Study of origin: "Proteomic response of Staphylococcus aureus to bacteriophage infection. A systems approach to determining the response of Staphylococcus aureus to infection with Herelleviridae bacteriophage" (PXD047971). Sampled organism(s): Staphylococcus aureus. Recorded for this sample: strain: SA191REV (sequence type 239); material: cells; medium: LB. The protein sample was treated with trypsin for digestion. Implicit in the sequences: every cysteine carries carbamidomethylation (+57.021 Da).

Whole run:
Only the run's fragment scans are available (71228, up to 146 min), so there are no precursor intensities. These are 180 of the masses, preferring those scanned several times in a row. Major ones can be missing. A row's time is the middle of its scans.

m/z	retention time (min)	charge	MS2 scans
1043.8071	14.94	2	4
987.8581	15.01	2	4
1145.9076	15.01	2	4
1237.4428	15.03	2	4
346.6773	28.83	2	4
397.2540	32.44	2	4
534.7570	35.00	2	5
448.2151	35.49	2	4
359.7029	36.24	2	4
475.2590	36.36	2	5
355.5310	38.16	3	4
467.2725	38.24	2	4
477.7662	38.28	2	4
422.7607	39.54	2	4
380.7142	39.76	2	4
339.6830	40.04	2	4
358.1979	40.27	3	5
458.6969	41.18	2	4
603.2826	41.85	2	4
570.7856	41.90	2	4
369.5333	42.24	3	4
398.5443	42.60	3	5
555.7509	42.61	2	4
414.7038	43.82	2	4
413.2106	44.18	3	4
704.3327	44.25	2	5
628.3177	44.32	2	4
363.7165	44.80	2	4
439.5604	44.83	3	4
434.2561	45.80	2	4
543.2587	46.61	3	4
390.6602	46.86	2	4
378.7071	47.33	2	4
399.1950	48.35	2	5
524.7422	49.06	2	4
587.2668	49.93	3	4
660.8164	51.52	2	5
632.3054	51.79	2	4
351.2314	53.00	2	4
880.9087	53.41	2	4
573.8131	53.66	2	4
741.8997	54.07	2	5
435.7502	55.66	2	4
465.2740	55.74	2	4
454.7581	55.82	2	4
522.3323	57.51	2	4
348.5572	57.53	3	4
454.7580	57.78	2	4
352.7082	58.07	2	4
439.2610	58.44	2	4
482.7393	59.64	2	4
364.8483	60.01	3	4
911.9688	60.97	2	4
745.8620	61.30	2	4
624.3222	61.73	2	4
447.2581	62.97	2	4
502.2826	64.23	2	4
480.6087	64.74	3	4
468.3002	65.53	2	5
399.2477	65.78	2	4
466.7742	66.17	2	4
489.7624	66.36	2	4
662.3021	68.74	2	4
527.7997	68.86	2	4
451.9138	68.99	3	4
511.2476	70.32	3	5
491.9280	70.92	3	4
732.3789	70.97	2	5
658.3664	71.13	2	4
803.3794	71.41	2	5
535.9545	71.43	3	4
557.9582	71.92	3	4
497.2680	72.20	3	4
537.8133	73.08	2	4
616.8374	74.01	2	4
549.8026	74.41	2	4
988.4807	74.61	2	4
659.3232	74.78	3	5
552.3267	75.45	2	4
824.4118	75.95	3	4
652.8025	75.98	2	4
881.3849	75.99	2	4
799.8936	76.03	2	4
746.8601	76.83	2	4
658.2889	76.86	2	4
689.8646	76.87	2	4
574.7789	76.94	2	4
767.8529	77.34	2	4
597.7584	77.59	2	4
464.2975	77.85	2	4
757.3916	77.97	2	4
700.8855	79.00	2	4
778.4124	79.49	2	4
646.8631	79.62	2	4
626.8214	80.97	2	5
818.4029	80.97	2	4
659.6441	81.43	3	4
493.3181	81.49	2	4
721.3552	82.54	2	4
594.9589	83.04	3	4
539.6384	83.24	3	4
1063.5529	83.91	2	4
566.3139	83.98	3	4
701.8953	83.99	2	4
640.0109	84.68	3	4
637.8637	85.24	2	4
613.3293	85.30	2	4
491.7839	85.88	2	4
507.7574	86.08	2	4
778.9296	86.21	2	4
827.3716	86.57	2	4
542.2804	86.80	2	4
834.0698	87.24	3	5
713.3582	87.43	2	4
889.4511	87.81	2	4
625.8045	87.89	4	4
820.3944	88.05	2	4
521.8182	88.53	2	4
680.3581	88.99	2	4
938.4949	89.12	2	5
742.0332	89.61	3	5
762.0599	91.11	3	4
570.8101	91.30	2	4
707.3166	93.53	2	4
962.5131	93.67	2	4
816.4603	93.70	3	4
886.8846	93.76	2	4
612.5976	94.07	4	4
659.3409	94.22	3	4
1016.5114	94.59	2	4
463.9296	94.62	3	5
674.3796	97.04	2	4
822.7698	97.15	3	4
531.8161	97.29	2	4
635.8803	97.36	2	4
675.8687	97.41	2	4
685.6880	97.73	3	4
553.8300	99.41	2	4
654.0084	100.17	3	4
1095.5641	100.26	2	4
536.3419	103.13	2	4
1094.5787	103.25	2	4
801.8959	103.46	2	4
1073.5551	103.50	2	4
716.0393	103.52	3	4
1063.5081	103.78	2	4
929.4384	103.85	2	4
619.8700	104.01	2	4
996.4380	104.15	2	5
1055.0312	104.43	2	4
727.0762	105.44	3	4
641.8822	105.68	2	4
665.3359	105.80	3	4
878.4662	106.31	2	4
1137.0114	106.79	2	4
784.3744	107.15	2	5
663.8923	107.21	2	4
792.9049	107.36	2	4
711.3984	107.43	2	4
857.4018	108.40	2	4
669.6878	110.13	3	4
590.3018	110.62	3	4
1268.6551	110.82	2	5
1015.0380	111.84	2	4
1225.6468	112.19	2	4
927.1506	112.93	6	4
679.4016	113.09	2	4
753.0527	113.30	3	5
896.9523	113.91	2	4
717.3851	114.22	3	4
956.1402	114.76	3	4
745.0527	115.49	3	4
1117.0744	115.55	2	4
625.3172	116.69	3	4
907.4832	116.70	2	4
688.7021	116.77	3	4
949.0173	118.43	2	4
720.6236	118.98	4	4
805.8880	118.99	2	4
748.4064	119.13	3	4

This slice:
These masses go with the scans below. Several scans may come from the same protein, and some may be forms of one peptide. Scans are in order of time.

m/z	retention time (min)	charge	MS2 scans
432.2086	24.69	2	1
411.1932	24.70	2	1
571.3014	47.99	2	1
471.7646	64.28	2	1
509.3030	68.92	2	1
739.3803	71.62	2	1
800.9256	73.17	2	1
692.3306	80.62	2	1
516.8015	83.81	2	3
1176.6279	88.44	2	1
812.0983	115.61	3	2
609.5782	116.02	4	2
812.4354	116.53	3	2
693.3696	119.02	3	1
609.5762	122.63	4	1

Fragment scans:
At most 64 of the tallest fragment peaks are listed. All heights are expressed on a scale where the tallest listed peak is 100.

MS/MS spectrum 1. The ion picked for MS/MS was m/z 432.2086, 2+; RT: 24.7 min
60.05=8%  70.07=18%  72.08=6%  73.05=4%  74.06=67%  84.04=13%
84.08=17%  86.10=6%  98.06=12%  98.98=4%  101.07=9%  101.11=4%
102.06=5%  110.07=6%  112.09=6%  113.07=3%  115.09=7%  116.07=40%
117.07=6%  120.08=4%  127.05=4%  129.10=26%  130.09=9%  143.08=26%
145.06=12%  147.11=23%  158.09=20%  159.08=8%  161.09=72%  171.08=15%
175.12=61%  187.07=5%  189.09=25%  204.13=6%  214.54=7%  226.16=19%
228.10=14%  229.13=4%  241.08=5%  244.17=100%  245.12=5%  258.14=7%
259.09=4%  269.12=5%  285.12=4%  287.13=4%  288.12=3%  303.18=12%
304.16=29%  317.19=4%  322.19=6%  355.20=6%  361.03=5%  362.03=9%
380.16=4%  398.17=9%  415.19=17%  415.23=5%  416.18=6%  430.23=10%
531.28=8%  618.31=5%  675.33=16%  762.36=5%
ID: TSGSTGEPK (99%)
From: D-alanine--D-alanyl carrier protein ligase (dltA, P0C397)
Explained peaks: 60.05 is immonium S, 70.07 is immonium P, 74.06 is a1, 84.04 is immonium E-H2O, 84.08 is immonium K-NH3, 101.11 is immonium K, 102.06 is immonium E, 117.07 is internal SG-CO, 127.05 is internal SG-H2O, 129.10 is y1-H2O, 130.09 is y1-NH3, 145.06 is internal SG, 147.11 is y1, 159.08 is internal TG, 161.09 is a2, 171.08 is b2-H2O, 187.07 is internal GE, 189.09 is b2, 226.16 is y2-H2O, 228.10 is b3-H2O, 244.17 is y2, 288.12 is internal TGE, 355.20 is y3-H2O, 416.18 is b5-H2O, 430.23 is y4, 531.28 is y5, 618.31 is y6, 675.33 is y7, 762.36 is y8

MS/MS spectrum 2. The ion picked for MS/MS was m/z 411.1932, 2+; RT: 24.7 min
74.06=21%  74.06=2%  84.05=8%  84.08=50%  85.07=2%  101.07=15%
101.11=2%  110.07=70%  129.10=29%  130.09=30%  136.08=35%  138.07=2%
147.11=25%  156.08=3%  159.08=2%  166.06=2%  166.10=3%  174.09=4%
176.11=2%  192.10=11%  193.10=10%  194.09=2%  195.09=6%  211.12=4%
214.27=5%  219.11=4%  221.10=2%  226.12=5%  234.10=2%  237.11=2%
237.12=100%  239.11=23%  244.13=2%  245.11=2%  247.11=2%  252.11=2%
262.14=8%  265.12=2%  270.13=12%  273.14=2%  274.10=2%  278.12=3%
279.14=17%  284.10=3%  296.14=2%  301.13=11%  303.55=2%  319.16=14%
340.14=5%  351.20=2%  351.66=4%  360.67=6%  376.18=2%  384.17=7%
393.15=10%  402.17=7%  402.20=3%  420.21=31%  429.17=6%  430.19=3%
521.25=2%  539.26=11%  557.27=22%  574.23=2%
ID: TYHTGDK (99%)
From: D-alanine--D-alanyl carrier protein ligase (dltA, P0C397)
Explained peaks: 74.06 is a1, 84.08 is immonium K-NH3, 101.11 is immonium K, 110.07 is immonium H, 129.10 is y1-H2O, 130.09 is y1-NH3, 136.08 is immonium Y, 147.11 is y1, 159.08 is internal TG, 211.12 is internal HT-CO, 221.10 is internal HT-H2O, 237.12 is a2, 239.11 is internal HT, 244.13 is y2-H2O, 245.11 is y2-NH3, 247.11 is b2-H2O, 262.14 is y2, 265.12 is b2, 270.13 is y5-H2O 2+, 273.14 is internal YH-CO, 274.10 is internal TGD, 278.12 is internal HTG-H2O, 279.14 is y5 2+, 296.14 is internal HTG, 301.13 is internal YH, 319.16 is y3, 351.66 is y6-H2O 2+, 360.67 is y6 2+, 384.17 is b3-H2O, 402.17 is b3, 402.20 is y4-H2O, 420.21 is y4, 539.26 is y5-H2O, 557.27 is y5

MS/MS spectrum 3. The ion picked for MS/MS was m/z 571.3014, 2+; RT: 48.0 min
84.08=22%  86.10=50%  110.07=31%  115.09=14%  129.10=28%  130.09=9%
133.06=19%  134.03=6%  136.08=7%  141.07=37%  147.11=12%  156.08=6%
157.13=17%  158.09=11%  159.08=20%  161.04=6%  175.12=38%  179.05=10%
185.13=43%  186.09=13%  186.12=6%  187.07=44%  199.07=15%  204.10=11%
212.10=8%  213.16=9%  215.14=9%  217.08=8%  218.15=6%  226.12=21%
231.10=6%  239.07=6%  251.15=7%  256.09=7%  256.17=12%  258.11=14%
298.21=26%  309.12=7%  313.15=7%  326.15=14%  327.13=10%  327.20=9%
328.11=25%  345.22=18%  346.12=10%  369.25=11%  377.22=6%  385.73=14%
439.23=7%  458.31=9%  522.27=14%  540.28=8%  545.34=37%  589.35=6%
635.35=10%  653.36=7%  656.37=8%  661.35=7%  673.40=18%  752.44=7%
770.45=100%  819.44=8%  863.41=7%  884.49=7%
ID: ADANPQSIAVR (99%)
From: D-alanine--D-alanyl carrier protein ligase (dltA, P0C397)
Explained peaks: 86.10 is immonium L/I, 158.09 is y1-NH3, 159.08 is a2, 175.12 is y1, 187.07 is b2, 258.11 is b3, 313.15 is internal PQS, 345.22 is y3, 377.22 is y7-NH3 2+, 385.73 is y7 2+, 458.31 is y4, 545.34 is y5, 656.37 is y6-NH3, 673.40 is y6, 752.44 is y7-H2O, 770.45 is y7, 884.49 is y8

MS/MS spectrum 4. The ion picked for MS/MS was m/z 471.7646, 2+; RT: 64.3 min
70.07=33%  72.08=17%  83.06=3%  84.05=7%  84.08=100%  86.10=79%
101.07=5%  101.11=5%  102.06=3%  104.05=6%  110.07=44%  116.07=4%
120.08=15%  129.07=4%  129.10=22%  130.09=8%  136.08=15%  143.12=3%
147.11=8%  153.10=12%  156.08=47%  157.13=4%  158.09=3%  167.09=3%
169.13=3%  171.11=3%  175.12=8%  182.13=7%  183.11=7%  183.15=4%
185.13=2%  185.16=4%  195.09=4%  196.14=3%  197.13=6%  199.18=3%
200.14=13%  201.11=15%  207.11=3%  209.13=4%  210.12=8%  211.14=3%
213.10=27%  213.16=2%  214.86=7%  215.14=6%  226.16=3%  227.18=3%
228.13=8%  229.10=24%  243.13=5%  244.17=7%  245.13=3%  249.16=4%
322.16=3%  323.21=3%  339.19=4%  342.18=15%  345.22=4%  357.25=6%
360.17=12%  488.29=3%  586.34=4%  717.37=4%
ID: KPMILFGH (98%)
From: D-alanine--D-alanyl carrier protein ligase (dltA, P0C397)
Explained peaks: 70.07 is immonium P, 84.08 is immonium K-NH3, 86.10 is immonium L/I, 101.11 is a1, 104.05 is immonium M, 110.07 is immonium H, 120.08 is immonium F, 156.08 is y1, 195.09 is y2-H2O, 199.18 is internal IL-CO, 201.11 is internal PM-CO, 209.13 is b2-NH3, 213.10 is y2, 226.16 is b2, 227.18 is internal IL, 229.10 is internal PM, 245.13 is internal MI, 339.19 is b3-H2O, 342.18 is internal PMI, 360.17 is y3, 586.34 is y5, 717.37 is y6

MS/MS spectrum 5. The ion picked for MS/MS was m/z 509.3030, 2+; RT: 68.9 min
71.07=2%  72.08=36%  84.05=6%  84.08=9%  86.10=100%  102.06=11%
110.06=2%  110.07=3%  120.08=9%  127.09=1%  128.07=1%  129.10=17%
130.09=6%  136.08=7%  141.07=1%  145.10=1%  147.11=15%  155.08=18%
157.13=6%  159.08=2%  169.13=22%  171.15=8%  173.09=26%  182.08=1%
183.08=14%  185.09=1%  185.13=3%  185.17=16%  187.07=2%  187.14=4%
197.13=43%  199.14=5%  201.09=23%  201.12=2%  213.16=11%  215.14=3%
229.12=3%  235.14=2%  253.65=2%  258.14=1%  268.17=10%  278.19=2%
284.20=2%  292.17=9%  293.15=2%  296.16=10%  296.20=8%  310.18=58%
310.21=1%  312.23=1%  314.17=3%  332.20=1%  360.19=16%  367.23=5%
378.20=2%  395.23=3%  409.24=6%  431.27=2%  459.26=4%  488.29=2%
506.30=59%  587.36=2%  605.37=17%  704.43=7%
ID: EAIVVPVYK (99%)
From: D-alanine--D-alanyl carrier protein ligase (dltA, P0C397)
Explained peaks: 72.08 is immonium V, 84.05 is immonium E-H2O, 84.08 is immonium K-NH3, 86.10 is immonium L/I, 102.06 is a1, 129.10 is y1-H2O, 130.09 is y1-NH3, 136.08 is immonium Y, 147.11 is y1, 157.13 is internal AI-CO, 169.13 is internal VP-CO, 171.15 is internal VV-CO, 173.09 is a2, 183.08 is b2-H2O, 185.13 is internal AI, 185.17 is internal IV-CO, 197.13 is internal VP, 199.14 is internal VV, 201.09 is b2, 213.16 is internal IV, 253.65 is y4 2+, 284.20 is internal AIV, 292.17 is y2-H2O, 293.15 is y2-NH3, 296.16 is b3-H2O, 296.20 is internal VVP, 310.18 is y2, 312.23 is internal IVV, 314.17 is b3, 360.19 is internal PVY, 395.23 is b4-H2O, 409.24 is y3, 459.26 is internal VPVY, 488.29 is y4-H2O, 506.30 is y4, 605.37 is y5, 704.43 is y6

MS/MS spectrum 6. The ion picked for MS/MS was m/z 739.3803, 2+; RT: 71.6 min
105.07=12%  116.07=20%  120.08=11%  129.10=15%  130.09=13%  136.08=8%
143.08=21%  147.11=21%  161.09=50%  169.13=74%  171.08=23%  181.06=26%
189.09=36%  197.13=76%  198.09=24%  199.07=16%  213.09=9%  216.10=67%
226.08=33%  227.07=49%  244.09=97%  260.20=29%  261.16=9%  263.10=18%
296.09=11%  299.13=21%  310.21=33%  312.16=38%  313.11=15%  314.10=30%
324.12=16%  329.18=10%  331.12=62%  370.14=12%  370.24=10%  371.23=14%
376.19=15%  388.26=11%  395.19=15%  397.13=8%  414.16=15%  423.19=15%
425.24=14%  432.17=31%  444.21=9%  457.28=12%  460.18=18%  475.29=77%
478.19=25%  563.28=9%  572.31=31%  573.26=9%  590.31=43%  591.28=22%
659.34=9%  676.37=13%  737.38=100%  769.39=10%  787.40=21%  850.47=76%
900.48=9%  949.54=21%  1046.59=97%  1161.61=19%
ID: TSQDPVIFDSQIK (99%)
From: D-alanine--D-alanyl carrier protein ligase (dltA, P0C397)
Explained peaks: 120.08 is immonium F, 129.10 is y1-H2O, 130.09 is y1-NH3, 147.11 is y1, 161.09 is a2, 169.13 is internal PV-CO, 171.08 is b2-H2O, 189.09 is b2, 197.13 is internal PV, 198.09 is internal SQ-H2O, 213.09 is internal DP, 216.10 is internal SQ, 244.09 is internal QD, 260.20 is y2, 261.16 is internal IF, 263.10 is internal FD, 299.13 is b3-H2O, 310.21 is internal PVI, 312.16 is internal DPV, 313.11 is internal SQD-H2O, 329.18 is internal SQI, 331.12 is internal SQD, 370.24 is y3-H2O, 371.23 is y3-NH3, 376.19 is internal IFD, 388.26 is y3, 414.16 is b4-H2O, 425.24 is internal DPVI, 432.17 is b4, 444.21 is internal DSQI, 457.28 is y4-H2O, 475.29 is y4, 478.19 is internal FDSQ, 572.31 is y5-H2O, 590.31 is y5, 659.34 is internal PVIFDS, 737.38 is y6, 850.47 is y7, 949.54 is y8, 1046.59 is y9, 1161.61 is y10

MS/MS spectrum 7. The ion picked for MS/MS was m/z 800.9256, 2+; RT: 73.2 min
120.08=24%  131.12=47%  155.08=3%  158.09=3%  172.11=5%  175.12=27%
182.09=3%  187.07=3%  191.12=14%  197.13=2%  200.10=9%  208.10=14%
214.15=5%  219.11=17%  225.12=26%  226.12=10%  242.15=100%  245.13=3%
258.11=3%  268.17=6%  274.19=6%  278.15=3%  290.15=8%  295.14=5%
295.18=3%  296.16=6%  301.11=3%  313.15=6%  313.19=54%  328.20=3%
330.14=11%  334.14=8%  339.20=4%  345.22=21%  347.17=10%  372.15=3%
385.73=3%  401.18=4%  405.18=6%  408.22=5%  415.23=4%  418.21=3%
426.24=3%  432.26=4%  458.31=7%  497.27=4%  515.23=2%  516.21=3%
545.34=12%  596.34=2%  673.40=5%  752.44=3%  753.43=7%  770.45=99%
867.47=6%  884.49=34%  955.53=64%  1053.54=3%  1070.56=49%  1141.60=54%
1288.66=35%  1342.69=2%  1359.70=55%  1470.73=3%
Against scan 3, the neutral mass is about 459.25 Da heavier. Shared peaks include that scan's y1, y3, y4, y5, y6, y7, y7 2+ and y8.
ID: LQAFADANPQSIAVR (99%)
From: D-alanine--D-alanyl carrier protein ligase (dltA, P0C397)
Explained peaks: 120.08 is immonium F, 158.09 is y1-NH3, 172.11 is internal QA-CO, 175.12 is y1, 187.07 is internal AD, 191.12 is internal AF-CO, 200.10 is internal QA, 214.15 is a2, 219.11 is internal AF, 225.12 is b2-NH3, 226.12 is internal PQ, 242.15 is b2, 258.11 is internal ADA, 274.19 is y2, 290.15 is internal AFA, 295.14 is internal PQS-H2O, 295.18 is b3-H2O, 296.16 is b3-NH3, 301.11 is internal DAN, 313.15 is internal PQS, 313.19 is b3, 328.20 is y3-NH3, 334.14 is internal FAD, 345.22 is y3, 347.17 is internal QAF, 372.15 is internal ADAN, 385.73 is y7 2+, 405.18 is internal AFAD, 418.21 is internal QAFA, 426.24 is internal PQSI, 458.31 is y4, 497.27 is internal PQSIA, 545.34 is y5, 596.34 is internal PQSIAV, 673.40 is y6, 752.44 is y7-H2O, 753.43 is y7-NH3, 770.45 is y7, 867.47 is y8-NH3, 884.49 is y8, 955.53 is y9, 1053.54 is y10-NH3, 1070.56 is y10, 1141.60 is y11, 1288.66 is y12, 1359.70 is y13, 1470.73 is y14-NH3

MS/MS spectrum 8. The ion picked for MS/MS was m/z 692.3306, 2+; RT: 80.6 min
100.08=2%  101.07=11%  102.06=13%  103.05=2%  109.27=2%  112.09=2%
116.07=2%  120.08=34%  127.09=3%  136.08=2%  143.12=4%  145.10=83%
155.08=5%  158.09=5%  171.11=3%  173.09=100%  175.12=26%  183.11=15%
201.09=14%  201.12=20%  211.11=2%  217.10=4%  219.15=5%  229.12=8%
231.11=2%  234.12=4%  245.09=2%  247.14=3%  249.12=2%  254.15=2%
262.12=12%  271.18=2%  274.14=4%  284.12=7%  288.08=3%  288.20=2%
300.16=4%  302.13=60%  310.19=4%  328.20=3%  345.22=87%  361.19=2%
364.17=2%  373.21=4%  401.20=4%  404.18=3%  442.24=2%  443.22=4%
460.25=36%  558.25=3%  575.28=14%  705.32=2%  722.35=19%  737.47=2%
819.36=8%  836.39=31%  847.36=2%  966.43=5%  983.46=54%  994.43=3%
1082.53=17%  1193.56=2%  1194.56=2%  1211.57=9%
ID: TAEVFNFDDGIR (99%)
From: D-alanine--D-alanyl carrier protein ligase (dltA, P0C397)
Explained peaks: 102.06 is immonium E, 112.09 is immonium R-NH3, 120.08 is immonium F, 143.12 is internal GI-CO, 145.10 is a2, 155.08 is b2-H2O, 158.09 is y1-NH3, 171.11 is internal GI, 173.09 is b2, 175.12 is y1, 201.09 is internal AE, 201.12 is internal EV-CO, 211.11 is internal EV-H2O, 219.15 is internal VF-CO, 229.12 is internal EV, 234.12 is internal FN-CO, 247.14 is internal VF, 262.12 is internal FN, 271.18 is y2-NH3, 274.14 is a3, 284.12 is b3-H2O, 288.08 is internal DDG, 288.20 is y2, 300.16 is internal AEV, 302.13 is b3, 328.20 is y3-NH3, 345.22 is y3, 361.19 is internal VFN, 373.21 is a4, 401.20 is b4, 442.24 is y4-H2O, 443.22 is y4-NH3, 460.25 is y4, 558.25 is y5-NH3, 575.28 is y5, 705.32 is y6-NH3, 722.35 is y6, 819.36 is y7-NH3, 836.39 is y7, 966.43 is y8-NH3, 983.46 is y8, 1082.53 is y9, 1193.56 is y10-H2O, 1194.56 is y10-H2O 13C, 1211.57 is y10

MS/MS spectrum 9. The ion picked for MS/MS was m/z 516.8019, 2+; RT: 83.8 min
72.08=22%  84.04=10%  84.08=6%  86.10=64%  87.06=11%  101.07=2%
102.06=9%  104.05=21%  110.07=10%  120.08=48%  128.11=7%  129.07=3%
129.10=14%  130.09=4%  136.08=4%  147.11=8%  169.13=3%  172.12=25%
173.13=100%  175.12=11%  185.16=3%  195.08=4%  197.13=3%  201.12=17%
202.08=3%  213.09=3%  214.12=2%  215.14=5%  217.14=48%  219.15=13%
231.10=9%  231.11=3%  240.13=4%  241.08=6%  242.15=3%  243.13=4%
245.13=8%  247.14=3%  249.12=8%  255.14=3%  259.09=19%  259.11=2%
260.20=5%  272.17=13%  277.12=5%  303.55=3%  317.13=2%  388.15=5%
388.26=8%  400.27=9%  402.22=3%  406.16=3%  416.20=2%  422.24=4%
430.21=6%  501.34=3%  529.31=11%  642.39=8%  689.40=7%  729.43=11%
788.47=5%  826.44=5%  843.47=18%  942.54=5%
ID: MIVGMIGAIK (85%) or anything else (15%)
From: D-alanine--D-alanyl carrier protein ligase (dltA, P0C397)
Explained peaks: 72.08 is immonium V, 84.08 is immonium K-NH3, 86.10 is immonium L/I, 104.05 is immonium M, 129.10 is y1-H2O, 130.09 is y1-NH3, 147.11 is y1, 217.14 is a2, 242.15 is internal IGA, 245.13 is b2, 260.20 is y2, 388.26 is y4, 501.34 is y5, 689.40 is y7, 788.47 is y8

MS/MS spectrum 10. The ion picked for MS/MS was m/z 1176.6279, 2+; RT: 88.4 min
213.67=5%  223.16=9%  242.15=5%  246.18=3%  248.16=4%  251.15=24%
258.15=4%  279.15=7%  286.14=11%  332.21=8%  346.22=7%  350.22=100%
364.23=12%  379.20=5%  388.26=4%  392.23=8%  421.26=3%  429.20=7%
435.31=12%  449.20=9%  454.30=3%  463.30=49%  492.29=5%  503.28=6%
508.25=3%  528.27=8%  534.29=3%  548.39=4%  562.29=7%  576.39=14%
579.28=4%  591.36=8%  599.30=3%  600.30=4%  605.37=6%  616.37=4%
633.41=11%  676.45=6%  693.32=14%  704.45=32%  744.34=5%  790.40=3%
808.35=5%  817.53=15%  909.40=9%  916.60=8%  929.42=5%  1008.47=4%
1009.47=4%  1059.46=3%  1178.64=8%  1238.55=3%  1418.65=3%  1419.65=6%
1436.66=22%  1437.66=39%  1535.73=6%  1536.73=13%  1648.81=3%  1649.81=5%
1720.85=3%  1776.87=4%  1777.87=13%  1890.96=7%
ID: VIHLIGAIVPTTEVTDNAEMTK (99%)
From: D-alanine--D-alanyl carrier protein ligase (dltA, P0C397)
Explained peaks: 223.16 is internal IH-CO, 242.15 is internal IGA, 248.16 is y2, 251.15 is internal IH, 332.21 is b3-H2O, 350.22 is b3, 364.23 is internal IHL, 379.20 is y3, 421.26 is internal HLIG, 429.20 is internal PTTE, 435.31 is a4, 463.30 is b4, 508.25 is y4, 528.27 is internal PTTEV, 548.39 is a5, 576.39 is b5, 579.28 is y5, 633.41 is b6, 676.45 is a7, 693.32 is y6, 704.45 is b7, 808.35 is y7, 817.53 is b8, 909.40 is y8, 916.60 is b9, 1008.47 is y9, 1009.47 is y9 13C, 1238.55 is y11, 1418.65 is y13-H2O, 1436.66 is y13, 1535.73 is y14, 1648.81 is y15, 1649.81 is y15 13C, 1776.87 is y17

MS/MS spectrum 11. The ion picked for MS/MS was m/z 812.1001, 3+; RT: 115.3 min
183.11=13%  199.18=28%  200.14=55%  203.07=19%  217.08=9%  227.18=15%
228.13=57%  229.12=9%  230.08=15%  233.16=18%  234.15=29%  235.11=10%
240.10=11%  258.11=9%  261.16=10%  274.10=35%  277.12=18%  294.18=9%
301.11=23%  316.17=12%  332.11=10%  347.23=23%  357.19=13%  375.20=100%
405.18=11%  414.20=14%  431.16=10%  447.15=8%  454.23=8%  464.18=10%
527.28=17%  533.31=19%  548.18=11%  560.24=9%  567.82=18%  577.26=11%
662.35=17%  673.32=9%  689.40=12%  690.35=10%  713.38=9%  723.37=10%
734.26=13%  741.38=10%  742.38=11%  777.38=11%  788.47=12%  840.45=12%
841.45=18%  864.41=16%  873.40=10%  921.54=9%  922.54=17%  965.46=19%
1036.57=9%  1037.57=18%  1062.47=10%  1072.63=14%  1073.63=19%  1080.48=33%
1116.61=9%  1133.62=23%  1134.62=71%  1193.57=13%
ID: KPMILFGHMSPYMIVGMIGAIK (60%) or anything else (40%)
From: D-alanine--D-alanyl carrier protein ligase (dltA, P0C397), if the peptide is right
Explained peaks: 357.19 is b3, 689.40 is y7, 788.47 is y8
Looks chimeric with: IIDNAYFEQFLDTSDEWISK, 3+, precursor 812.05. Ions: 227.18 is b2, 234.15 is y2, 347.23 is y3, 527.28 is b5, 533.31 is y4, 662.35 is y5, 690.35 is b6, 777.38 is y6, 864.41 is y7, 965.46 is y8, 1080.48 is y9, 1193.57 is y10

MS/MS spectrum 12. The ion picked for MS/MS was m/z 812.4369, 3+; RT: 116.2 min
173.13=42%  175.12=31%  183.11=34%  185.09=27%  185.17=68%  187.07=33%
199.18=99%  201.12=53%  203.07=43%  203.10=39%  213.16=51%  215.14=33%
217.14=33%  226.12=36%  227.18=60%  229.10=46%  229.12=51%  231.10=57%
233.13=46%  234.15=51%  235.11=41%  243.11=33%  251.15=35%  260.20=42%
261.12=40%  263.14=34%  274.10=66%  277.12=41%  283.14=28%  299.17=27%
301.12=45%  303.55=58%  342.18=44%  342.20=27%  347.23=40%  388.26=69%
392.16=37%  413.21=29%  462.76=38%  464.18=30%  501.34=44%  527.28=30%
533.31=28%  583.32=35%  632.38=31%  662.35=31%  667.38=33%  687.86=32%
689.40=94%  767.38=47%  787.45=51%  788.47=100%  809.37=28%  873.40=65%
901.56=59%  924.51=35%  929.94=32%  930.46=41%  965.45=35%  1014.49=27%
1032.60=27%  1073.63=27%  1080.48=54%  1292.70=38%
ID: KPMILFGHMSPYMIVGMIGAIK at M+1 (99%)
From: D-alanine--D-alanyl carrier protein ligase (dltA, P0C397)
Explained peaks: 260.20 is y2, 342.18 is internal PMI, 388.26 is y4, 392.16 is internal PYM, 462.76 is b8 2+, 501.34 is y5, 632.38 is y6, 689.40 is y7, 767.38 is b13 2+, 787.45 is b7, 788.47 is y8, 901.56 is y9, 924.51 is b8, 1032.60 is y10, 1292.70 is y12

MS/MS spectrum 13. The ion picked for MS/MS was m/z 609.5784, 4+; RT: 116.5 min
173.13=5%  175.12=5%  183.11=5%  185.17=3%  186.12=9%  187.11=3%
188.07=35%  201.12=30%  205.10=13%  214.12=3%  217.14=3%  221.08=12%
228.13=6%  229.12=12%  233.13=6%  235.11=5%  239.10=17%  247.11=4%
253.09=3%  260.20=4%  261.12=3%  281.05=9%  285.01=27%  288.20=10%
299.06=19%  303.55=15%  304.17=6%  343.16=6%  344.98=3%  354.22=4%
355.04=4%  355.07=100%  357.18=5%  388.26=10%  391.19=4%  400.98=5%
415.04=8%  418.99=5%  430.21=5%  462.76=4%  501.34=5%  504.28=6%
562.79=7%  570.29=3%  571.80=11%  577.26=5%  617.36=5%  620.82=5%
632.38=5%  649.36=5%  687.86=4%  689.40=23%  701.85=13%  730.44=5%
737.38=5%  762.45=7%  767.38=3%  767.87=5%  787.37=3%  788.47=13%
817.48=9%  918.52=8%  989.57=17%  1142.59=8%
ID: KPMILFGHMSPYMIVGMIGAIK at M+1 (99%)
From: D-alanine--D-alanyl carrier protein ligase (dltA, P0C397)
Explained peaks: 260.20 is y2, 388.26 is y4, 462.76 is b8 2+, 501.34 is y5, 562.79 is b10-H2O 2+, 571.80 is b10 2+, 632.38 is y6, 689.40 is y7, 701.85 is b12 2+, 767.38 is b13 2+, 767.87 is b13 2+ 13C, 788.47 is y8, 1142.59 is b10

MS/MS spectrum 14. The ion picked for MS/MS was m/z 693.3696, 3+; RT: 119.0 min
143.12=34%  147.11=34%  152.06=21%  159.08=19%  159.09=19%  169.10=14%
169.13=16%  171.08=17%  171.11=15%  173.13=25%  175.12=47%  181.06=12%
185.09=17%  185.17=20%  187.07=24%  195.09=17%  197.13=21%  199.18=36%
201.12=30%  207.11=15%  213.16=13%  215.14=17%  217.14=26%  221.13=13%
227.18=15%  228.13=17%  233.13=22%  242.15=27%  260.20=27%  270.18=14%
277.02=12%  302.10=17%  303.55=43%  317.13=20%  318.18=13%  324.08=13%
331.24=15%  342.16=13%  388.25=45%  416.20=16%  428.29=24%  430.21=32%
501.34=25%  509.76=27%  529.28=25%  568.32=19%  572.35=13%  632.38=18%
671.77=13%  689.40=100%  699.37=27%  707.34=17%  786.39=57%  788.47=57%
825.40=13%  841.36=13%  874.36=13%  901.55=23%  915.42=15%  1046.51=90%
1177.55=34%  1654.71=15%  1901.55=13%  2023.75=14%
Against scan 9, the neutral mass is about 1045.50 Da heavier. The peaks in common include that scan's y1, y2, y4, y5, y7 and y8.
ID: ILFGHMSPYMIVGMIGAIK (99%)
From: D-alanine--D-alanyl carrier protein ligase (dltA, P0C397)
Explained peaks: 143.12 is internal IG-CO, 147.11 is y1, 171.11 is internal IG, 185.09 is internal SP, 185.17 is internal IV-CO, 195.09 is internal GH, 199.18 is a2, 213.16 is internal IV, 227.18 is b2, 242.15 is internal IGA, 260.20 is y2, 270.18 is internal IVG, 318.18 is internal LFG, 331.24 is y3, 342.16 is internal FGH, 388.25 is y4, 501.34 is y5, 568.32 is b5, 632.38 is y6, 689.40 is y7, 699.37 is b6, 786.39 is b7, 788.47 is y8, 901.55 is y9, 1046.51 is b9, 1177.55 is b10

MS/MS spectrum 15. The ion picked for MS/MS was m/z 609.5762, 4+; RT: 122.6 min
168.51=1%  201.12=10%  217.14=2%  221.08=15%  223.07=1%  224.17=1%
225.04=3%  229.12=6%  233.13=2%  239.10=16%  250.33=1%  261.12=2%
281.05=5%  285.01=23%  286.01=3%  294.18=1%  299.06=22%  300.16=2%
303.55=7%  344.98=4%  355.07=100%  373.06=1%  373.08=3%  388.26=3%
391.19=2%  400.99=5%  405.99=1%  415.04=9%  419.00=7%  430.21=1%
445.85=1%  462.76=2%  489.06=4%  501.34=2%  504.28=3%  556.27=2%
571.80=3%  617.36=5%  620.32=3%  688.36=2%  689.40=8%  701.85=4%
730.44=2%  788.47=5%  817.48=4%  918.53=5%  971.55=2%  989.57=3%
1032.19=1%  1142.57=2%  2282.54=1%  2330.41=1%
ID: KPMILFGHMSPYMIVGMIGAIK at M+1 (90%)
From: D-alanine--D-alanyl carrier protein ligase (dltA, P0C397)
Explained peaks: 388.26 is y4, 462.76 is b8 2+, 501.34 is y5, 571.80 is b10 2+, 620.32 is b11 2+, 689.40 is y7, 701.85 is b12 2+, 788.47 is y8

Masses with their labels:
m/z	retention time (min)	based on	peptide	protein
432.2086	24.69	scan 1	TSGSTGEPK	dltA
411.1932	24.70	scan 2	TYHTGDK	dltA
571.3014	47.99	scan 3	ADANPQSIAVR	dltA
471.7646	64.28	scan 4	KPMILFGH	dltA
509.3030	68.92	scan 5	EAIVVPVYK	dltA
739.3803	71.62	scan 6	TSQDPVIFDSQIK	dltA
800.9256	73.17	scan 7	LQAFADANPQSIAVR	dltA
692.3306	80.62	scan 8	TAEVFNFDDGIR	dltA
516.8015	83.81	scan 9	MIVGMIGAIK	dltA
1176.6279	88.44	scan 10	VIHLIGAIVPTTEVTDNAEMTK	dltA
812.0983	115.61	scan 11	KPMILFGHMSPYMIVGMIGAIK (uncertain)	dltA, if the peptide is right
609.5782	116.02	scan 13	KPMILFGHMSPYMIVGMIGAIK at M+1	dltA
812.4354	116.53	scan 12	KPMILFGHMSPYMIVGMIGAIK at M+1	dltA
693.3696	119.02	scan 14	ILFGHMSPYMIVGMIGAIK	dltA
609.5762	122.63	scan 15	KPMILFGHMSPYMIVGMIGAIK at M+1	dltA

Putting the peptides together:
- Scans 1, 2, 3, 4, 5, 6, 7, 8, 9, 10, 12, 13, 14 and 15: 12 peptides of D-alanine--D-alanyl carrier protein ligase (dltA, P0C397). These scans cover residues 8-22, 49-70, 122-134, 144-152, 348-366, 408-416 and 420-441 of its 485 residues. Scan 11 may belong here too.